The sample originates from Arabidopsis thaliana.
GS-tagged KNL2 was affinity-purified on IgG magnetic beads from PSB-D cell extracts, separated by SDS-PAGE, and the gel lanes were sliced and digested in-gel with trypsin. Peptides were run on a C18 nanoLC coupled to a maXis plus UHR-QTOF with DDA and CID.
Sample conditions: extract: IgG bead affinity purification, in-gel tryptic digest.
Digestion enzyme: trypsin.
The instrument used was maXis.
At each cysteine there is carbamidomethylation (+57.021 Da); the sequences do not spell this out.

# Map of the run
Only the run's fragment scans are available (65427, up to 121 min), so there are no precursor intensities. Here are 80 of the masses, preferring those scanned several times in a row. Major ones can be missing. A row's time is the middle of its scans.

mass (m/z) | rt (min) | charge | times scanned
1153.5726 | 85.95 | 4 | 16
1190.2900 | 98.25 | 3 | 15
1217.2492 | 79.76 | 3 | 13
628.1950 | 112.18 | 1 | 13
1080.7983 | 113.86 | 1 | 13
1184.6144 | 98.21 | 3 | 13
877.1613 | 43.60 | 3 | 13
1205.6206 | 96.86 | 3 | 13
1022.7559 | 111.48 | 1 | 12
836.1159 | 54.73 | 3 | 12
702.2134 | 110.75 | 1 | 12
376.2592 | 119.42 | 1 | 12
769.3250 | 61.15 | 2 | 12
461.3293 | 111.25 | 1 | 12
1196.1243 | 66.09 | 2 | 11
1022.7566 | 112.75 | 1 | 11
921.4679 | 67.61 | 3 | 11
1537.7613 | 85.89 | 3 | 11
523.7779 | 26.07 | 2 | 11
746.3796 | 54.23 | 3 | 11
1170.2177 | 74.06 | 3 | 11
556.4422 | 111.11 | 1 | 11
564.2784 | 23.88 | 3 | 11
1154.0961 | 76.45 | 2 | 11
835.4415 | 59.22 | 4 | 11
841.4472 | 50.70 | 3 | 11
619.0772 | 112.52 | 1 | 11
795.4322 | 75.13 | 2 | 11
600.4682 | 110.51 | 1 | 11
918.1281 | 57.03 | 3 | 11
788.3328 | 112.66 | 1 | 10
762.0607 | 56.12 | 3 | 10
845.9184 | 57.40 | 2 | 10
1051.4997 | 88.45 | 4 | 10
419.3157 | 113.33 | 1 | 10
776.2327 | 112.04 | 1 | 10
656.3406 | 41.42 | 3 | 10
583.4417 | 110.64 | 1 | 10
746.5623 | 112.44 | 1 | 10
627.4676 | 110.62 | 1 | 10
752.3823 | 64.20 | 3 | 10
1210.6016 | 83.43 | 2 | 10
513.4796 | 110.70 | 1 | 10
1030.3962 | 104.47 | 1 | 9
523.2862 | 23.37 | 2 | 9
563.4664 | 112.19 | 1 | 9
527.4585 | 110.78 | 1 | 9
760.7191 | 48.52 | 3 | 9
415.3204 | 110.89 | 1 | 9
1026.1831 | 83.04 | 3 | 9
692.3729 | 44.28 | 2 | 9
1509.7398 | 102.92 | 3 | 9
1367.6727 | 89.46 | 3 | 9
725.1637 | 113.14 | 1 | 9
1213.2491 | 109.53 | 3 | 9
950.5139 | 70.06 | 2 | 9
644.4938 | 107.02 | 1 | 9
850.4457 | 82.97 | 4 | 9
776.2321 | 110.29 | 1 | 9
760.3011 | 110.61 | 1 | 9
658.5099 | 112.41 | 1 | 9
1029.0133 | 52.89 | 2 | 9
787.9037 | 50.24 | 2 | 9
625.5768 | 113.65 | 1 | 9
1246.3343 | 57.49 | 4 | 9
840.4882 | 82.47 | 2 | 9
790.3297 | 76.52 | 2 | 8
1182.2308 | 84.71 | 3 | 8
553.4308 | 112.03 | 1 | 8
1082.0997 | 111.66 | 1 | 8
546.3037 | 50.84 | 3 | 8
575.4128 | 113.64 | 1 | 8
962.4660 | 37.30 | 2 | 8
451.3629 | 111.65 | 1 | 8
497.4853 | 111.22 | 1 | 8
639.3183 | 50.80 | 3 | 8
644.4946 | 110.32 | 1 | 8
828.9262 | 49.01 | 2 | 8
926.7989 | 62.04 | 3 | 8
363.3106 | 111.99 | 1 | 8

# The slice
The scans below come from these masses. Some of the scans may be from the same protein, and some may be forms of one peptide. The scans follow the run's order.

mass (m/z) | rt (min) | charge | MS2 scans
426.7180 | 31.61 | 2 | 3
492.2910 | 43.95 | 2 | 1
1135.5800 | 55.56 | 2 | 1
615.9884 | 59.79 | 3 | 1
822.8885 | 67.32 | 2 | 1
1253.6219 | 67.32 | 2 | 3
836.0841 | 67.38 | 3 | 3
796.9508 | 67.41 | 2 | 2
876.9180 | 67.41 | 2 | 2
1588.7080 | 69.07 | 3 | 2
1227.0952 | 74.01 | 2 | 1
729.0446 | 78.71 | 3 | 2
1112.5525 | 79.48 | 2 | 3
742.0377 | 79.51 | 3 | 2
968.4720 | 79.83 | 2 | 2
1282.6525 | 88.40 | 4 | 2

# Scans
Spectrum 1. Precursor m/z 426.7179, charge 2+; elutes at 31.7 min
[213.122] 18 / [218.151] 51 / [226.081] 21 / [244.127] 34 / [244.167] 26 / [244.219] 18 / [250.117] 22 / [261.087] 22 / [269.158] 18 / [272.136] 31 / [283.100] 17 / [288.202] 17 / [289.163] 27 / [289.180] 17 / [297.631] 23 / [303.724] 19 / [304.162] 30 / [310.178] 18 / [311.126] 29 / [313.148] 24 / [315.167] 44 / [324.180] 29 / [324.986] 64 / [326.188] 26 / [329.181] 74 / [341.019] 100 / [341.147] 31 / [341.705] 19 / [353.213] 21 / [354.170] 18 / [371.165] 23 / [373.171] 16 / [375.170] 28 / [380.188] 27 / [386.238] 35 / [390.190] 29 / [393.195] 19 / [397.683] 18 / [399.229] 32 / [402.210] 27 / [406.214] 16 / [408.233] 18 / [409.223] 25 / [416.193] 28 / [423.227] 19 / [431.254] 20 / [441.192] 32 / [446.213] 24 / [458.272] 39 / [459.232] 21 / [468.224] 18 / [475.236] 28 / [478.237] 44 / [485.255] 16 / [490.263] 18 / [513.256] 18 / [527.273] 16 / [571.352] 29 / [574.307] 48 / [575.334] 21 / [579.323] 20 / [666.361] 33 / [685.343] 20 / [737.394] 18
Fragment matches: none made
Sequences that fit: unidentified

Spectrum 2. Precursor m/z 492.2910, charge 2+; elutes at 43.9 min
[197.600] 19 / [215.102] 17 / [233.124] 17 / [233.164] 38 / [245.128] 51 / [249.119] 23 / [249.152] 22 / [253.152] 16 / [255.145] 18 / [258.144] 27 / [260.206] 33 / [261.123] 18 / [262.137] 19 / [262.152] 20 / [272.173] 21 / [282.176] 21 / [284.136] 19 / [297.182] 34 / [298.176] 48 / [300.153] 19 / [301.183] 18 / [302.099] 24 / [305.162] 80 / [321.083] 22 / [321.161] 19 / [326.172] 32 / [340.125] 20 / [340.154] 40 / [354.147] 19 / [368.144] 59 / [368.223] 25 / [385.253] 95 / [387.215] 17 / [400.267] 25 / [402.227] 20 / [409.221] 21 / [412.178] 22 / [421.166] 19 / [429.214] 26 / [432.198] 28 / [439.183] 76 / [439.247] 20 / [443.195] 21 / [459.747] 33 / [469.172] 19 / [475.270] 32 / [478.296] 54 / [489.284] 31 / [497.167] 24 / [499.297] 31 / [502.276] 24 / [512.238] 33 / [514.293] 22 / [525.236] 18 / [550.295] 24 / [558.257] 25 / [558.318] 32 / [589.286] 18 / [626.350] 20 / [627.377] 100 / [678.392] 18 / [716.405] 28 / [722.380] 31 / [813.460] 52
Fragment matches: none made
Sequences that fit: unassigned

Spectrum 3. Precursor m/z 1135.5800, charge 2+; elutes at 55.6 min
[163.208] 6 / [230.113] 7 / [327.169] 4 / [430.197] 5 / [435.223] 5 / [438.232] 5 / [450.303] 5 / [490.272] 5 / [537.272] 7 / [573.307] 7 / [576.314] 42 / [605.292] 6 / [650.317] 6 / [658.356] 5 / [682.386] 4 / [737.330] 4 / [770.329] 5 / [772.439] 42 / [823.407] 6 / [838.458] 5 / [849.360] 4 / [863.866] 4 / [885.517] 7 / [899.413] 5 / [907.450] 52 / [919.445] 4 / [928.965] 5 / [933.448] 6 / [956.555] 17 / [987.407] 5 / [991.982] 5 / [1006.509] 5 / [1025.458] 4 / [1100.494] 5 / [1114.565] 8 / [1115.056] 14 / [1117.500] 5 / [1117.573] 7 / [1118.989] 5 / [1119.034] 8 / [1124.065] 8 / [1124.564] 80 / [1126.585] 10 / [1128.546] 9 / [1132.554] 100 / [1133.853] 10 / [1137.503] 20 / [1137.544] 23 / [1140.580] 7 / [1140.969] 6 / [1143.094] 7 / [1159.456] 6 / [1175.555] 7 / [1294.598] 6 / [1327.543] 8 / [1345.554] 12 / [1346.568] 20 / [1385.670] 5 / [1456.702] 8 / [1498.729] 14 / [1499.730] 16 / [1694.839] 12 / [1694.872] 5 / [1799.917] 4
Fragment matches:
772.439 y7
576.314 y5
956.555 y9
1499.730 b14 13C
1498.729 b14
1694.839 b16
1126.585 precursor-18^2
885.517 y8
1100.494 b10
1385.670 b13
658.356 y6-17
Sequences that fit:
* VPEVQEESSDTIALPVPGQFK | 90%
Source protein: a variant or close relative of Leucine--tRNA ligase, cytoplasmic (At1g09620, F4I116)

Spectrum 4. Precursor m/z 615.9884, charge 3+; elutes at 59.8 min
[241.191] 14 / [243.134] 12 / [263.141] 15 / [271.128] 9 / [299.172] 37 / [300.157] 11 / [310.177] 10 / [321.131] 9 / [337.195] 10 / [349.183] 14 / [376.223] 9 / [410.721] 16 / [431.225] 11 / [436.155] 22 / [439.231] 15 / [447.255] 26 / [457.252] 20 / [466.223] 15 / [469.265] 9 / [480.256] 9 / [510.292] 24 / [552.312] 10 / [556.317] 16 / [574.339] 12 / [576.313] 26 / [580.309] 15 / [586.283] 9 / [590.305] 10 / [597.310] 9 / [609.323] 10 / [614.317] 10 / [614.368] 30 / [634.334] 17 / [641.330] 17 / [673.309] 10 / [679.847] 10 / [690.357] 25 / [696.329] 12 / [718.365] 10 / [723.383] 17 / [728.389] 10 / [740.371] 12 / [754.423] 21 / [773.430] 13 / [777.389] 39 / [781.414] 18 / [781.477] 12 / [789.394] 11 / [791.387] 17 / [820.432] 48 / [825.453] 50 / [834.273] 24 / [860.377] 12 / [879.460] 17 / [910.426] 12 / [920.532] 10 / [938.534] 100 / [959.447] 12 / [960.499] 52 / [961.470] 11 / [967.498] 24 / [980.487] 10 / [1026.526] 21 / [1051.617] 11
Fragment matches:
820.432 y8
576.313 y6
967.498 y9
1026.526 b9
723.383 y7
879.460 b8
410.721 y8^2
349.183 y3
300.157 b3
431.225 b8-18^2
609.323 y11^2
Sequences that fit:
* GELLDTHIFPFGGISSR | 90%
Source protein: Mediator of RNA polymerase II transcription subunit 13 (AN1_LOCUS4659, A0A654EKD2)

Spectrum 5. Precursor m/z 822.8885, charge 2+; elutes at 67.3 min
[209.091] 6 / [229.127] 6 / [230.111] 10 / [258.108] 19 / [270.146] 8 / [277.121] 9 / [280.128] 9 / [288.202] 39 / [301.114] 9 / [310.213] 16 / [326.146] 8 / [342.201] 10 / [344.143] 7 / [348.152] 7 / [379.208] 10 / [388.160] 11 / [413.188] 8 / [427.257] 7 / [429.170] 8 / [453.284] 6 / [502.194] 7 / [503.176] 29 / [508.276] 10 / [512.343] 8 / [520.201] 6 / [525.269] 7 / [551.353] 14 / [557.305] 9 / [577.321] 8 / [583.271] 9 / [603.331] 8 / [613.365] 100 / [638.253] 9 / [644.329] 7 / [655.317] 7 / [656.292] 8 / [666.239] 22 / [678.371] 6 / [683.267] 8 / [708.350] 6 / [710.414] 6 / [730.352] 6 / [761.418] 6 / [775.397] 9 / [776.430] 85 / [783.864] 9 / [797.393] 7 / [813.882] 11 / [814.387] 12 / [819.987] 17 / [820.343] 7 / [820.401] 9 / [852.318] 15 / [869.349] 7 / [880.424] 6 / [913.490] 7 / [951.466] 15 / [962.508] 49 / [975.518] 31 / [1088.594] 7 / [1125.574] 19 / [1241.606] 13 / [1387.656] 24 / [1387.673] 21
Fragment matches:
613.365 y5
776.430 y6
962.508 y7
288.202 y2
503.176 b4-17
666.239 b5-17
1387.673 y10
1125.574 y8
258.108 b2
852.318 b6-17
814.387 precursor-18^2 13C
813.882 precursor-18^2
342.201 internal-LDL
230.111 a2
277.121 internal-EF
683.267 b5
869.349 b6
502.194 b4-18
520.201 b4
Sequences that fit:
* QEFDYWYPLDLR | 99%
Source protein: Leucine--tRNA ligase, cytoplasmic (At1g09620, F4I116)

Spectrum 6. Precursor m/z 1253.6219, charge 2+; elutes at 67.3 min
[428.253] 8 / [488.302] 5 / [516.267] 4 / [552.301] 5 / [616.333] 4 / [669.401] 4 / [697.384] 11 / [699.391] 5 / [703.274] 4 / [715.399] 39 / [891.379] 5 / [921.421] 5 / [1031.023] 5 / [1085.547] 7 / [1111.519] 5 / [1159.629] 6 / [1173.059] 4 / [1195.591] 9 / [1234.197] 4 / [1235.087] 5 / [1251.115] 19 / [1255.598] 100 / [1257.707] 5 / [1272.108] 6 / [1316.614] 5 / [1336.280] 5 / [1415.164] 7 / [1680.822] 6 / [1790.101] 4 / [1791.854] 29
Fragment matches:
715.399 b8
1791.854 y16
697.384 b8-18
428.253 b5
1085.547 b12
488.302 y4
616.333 b7
Sequences that fit:
* GTGIVTSVPSDAPDDYMALQDLIK | 60%
* other | 40%
Source protein: Leucine--tRNA ligase, cytoplasmic (At1g09620, F4I116), if the peptide is right

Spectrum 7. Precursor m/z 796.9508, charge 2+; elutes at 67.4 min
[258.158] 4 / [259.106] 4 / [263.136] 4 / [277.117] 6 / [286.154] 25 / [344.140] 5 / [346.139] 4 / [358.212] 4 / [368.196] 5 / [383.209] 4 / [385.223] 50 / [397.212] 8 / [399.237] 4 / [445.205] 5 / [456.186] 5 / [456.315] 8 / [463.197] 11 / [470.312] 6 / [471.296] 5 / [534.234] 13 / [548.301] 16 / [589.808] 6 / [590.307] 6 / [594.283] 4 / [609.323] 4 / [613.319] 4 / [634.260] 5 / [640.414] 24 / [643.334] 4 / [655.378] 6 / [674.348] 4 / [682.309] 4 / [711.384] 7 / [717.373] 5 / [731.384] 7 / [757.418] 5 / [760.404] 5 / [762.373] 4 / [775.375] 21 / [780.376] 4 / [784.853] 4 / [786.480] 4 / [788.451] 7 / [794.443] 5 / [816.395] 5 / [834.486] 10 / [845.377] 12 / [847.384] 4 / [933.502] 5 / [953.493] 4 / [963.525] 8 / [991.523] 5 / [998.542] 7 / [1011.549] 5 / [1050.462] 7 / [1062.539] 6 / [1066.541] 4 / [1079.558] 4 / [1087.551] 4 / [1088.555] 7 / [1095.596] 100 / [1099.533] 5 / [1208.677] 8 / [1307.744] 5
Fragment matches:
1095.596 y10
385.223 b3
286.154 b2
640.414 y6
548.301 y10^2
1208.677 y11
998.542 y9
456.186 internal-PGWD
1307.744 y12
258.158 a2
953.493 b8
Sequences that fit:
* WVVLPGWDPVVAVR | 90%
Source protein: Rubisco accumulation factor 1.1, chloroplastic (RAF1.1, Q9LKR8)

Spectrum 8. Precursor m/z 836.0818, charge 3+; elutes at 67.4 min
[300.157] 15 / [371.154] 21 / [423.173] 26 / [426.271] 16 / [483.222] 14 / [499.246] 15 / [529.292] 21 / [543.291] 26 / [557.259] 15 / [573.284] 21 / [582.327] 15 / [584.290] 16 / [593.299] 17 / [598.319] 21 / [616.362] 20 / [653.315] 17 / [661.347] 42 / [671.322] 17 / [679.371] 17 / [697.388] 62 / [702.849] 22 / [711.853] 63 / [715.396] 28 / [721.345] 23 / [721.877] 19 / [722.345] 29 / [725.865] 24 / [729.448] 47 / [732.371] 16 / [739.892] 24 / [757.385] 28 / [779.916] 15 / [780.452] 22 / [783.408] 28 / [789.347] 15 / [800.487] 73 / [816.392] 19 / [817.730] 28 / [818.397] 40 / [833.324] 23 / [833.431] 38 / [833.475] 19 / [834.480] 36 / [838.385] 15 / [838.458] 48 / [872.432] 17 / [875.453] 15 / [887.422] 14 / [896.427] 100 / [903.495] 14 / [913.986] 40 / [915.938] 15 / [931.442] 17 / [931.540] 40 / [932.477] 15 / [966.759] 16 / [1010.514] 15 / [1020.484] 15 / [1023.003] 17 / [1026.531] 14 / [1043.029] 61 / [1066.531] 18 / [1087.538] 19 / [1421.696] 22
Fragment matches:
896.427 y16^2
800.487 y7
697.388 b8-18
729.448 y6
715.396 b8
1421.696 y12
598.319 b7-18
371.154 internal-PSDA
529.292 b6
616.362 y5
887.422 y16-18^2
Sequences that fit:
* GTGIVTSVPSDAPDDYMALQDLIK | 90%
Source protein: Leucine--tRNA ligase, cytoplasmic (At1g09620, F4I116)

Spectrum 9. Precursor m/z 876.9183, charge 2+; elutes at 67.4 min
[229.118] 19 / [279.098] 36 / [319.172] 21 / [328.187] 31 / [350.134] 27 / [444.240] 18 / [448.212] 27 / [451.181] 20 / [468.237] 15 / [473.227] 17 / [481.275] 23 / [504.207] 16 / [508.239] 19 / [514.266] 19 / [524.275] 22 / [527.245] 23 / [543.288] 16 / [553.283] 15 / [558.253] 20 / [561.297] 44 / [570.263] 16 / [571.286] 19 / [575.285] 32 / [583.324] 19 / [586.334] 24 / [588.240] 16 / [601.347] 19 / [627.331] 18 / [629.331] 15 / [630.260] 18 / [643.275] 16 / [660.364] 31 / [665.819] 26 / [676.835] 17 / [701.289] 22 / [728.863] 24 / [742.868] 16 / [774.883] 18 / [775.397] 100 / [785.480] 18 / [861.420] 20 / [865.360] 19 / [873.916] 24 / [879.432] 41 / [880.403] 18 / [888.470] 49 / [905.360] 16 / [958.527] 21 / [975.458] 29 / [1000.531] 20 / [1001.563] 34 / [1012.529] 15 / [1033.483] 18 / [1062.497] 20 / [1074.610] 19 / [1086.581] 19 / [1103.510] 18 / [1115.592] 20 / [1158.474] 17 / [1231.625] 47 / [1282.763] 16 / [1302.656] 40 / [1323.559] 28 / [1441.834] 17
Fragment matches:
775.397 y7
888.470 y8
1231.625 y11
561.297 y5
1302.656 y12
279.098 b2
1001.563 y9
660.364 y6
328.187 internal-IDV
350.134 b3
448.212 y4
728.863 y14-18^2
319.172 y3
451.181 b4
865.360 b8
504.207 b5-18
543.288 y5-18
Sequences that fit:
* YDATADDLIDVIEGSR | 99%
Source protein: Developmentally-regulated G-protein 3 (DRG3, Q9SVA6)

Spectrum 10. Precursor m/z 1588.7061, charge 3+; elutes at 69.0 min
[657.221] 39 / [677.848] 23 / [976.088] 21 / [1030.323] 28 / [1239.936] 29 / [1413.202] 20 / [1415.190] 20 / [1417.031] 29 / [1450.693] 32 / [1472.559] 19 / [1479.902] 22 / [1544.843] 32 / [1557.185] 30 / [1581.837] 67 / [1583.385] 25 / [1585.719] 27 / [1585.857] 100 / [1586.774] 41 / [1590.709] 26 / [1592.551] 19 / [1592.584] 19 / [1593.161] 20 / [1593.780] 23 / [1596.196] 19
Fragment matches: none made
Sequences that fit: unknown

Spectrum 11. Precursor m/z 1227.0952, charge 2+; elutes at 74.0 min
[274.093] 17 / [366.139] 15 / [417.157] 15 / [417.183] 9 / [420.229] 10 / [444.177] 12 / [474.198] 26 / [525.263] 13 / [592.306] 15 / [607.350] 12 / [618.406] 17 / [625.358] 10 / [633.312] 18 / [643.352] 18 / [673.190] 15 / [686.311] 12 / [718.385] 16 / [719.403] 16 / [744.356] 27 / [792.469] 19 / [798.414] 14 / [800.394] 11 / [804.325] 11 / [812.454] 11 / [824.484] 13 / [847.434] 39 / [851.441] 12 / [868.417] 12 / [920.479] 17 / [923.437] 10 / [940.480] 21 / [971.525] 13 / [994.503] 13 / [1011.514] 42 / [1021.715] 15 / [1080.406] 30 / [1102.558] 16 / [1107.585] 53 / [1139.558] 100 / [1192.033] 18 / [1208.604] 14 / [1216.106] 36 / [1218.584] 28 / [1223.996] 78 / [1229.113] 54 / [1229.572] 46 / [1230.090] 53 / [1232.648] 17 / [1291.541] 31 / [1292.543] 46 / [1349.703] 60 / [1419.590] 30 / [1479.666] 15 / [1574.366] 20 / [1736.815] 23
Fragment matches:
1107.585 y9
847.434 y7
1218.584 precursor-17^2
744.356 b7
718.385 y6
994.503 y8
Sequences that fit:
* NINSSVEDSELSALFEPFGEIR | 60%
* other | 40%
Source protein: Protein MEI2-like 2 (ML2, Q9SJG8), if the peptide is right

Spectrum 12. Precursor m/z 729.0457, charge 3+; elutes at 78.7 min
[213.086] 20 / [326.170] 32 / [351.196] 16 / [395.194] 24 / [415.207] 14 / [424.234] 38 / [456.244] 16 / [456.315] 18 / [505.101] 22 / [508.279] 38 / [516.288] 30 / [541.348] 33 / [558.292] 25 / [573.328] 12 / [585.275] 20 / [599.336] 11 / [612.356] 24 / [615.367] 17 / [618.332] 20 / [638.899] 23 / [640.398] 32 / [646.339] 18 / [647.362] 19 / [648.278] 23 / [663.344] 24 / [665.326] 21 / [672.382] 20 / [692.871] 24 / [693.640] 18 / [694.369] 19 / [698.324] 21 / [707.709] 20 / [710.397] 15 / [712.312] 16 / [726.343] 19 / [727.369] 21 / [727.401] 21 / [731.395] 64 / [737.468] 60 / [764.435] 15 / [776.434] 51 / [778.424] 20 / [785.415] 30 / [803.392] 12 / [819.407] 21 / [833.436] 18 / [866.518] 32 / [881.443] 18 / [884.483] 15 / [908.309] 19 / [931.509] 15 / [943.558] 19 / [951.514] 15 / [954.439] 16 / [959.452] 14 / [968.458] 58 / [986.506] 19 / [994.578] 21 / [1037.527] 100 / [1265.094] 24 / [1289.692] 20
Fragment matches: none made
Sequences that fit: unidentified

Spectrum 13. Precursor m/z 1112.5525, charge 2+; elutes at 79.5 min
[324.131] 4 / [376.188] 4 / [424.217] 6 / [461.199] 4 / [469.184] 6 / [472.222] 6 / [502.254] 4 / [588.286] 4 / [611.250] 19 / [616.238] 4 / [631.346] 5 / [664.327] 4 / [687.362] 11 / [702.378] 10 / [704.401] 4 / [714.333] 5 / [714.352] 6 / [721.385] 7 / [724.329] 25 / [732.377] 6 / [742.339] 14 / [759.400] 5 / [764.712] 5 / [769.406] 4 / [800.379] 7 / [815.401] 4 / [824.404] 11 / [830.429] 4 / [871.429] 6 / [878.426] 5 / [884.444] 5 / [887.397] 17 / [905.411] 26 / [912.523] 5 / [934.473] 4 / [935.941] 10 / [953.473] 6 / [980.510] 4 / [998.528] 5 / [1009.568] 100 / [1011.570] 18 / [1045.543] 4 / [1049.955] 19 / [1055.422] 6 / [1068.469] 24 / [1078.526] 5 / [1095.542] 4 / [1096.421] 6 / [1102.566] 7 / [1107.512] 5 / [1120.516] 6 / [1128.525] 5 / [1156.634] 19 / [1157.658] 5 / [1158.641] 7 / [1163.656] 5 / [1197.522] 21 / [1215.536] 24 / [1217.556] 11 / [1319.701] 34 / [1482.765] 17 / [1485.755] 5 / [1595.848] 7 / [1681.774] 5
Fragment matches:
1009.568 y9
1319.701 y11
905.411 b7
724.329 b6-18
1215.536 b9
1068.469 b8
1197.522 b9-18
1156.634 y10
611.250 b5-18
1482.765 y12
887.397 b7-18
742.339 b6
702.378 y6
1595.848 y13
631.346 y5
912.523 y8
Sequences that fit:
* EPSEWLYYFPPLAVEDLR | 90%
Source protein: Leucine--tRNA ligase, cytoplasmic (At1g09620, F4I116)

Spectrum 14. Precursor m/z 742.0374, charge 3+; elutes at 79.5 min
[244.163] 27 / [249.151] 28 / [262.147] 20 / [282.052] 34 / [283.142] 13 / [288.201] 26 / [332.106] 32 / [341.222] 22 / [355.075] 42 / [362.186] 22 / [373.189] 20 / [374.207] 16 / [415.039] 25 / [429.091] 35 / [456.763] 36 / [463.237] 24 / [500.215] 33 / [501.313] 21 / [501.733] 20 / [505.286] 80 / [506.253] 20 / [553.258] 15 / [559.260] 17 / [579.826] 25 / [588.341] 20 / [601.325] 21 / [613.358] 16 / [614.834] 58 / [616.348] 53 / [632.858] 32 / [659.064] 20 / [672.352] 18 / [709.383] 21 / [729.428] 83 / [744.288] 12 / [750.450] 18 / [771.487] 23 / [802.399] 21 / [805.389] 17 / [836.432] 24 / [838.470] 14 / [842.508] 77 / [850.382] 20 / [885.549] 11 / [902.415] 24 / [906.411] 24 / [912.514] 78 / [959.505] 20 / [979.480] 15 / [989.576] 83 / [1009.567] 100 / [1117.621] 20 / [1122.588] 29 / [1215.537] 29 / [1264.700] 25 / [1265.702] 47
Same neutral mass as scan 13, in a different charge state and at about the same time. The peaks in common include scan 13's b9, y8 and y9.
Fragment matches:
1009.567 y9
505.286 y9^2
912.514 y8
456.763 y8^2
500.215 internal-PSEW
1215.537 b9
288.201 y2
463.237 internal-WLY
Sequences that fit:
* EPSEWLYYFPPLAVEDLR | 60%
* other | 40%
Source protein: Leucine--tRNA ligase, cytoplasmic (At1g09620, F4I116), if the peptide is right

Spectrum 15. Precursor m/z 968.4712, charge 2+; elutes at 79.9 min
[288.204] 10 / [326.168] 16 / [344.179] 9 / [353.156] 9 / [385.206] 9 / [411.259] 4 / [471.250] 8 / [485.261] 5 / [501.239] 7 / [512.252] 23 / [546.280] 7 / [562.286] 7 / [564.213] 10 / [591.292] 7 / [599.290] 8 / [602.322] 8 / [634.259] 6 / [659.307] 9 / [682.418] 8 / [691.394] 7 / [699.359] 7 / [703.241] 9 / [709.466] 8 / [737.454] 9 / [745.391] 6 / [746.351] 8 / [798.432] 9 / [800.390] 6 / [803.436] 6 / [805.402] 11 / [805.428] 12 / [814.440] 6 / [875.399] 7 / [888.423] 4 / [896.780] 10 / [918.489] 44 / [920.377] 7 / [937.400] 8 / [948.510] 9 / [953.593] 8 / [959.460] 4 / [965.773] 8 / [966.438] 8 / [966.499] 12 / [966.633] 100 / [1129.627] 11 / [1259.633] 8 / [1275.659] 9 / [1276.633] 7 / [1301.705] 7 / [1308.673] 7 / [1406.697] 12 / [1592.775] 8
Fragment matches:
918.489 y8
512.252 b4-18
326.168 b3-18
1406.697 y12
805.402 y7
288.204 y2
1275.659 y11
344.179 b3
1592.775 y13
959.460 precursor-18^2
Sequences that fit:
* ELTWMEEVLDVESSLR | 90%
Source protein: Leucine--tRNA ligase, cytoplasmic (At1g09620, F4I116)

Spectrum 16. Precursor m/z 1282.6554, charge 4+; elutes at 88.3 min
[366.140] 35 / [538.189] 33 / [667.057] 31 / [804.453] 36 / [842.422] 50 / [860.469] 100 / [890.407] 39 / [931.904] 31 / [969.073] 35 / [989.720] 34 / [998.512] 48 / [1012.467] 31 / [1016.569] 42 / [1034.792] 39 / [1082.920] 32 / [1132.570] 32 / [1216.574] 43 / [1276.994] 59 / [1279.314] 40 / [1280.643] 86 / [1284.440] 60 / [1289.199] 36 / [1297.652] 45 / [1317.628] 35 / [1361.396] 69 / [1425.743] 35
Fragment matches: none made
Sequences that fit: unidentified

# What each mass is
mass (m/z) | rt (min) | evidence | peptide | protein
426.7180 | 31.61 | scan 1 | unknown | -
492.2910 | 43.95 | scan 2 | unknown | -
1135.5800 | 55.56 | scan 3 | VPEVQEESSDTIALPVPGQFK | a variant or close relative of At1g09620
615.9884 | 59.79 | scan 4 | GELLDTHIFPFGGISSR | Mediator of RNA polymerase II transcription subunit 13 (A0A654EKD2)
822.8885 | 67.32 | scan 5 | QEFDYWYPLDLR | At1g09620
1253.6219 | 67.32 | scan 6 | GTGIVTSVPSDAPDDYMALQDLIK (uncertain) | At1g09620, if the peptide is right
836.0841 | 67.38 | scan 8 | GTGIVTSVPSDAPDDYMALQDLIK | At1g09620
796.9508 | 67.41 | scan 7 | WVVLPGWDPVVAVR | RAF1.1
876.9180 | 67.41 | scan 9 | YDATADDLIDVIEGSR | DRG3
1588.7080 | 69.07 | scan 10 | unknown | -
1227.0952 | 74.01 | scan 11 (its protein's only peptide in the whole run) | NINSSVEDSELSALFEPFGEIR (uncertain) | ML2, if the peptide is right (rests on one peptide)
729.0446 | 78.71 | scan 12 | unknown | -
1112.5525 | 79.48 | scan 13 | EPSEWLYYFPPLAVEDLR | At1g09620
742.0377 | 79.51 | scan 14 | EPSEWLYYFPPLAVEDLR (uncertain) | At1g09620, if the peptide is right
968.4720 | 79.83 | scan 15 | ELTWMEEVLDVESSLR | At1g09620
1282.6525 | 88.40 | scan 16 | unknown | -

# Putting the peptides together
- Scans 3, 5, 8, 13 and 15: 5 peptides of Leucine--tRNA ligase, cytoplasmic (At1g09620, F4I116) or of its close relatives. Scans 6 and 14 may belong here too.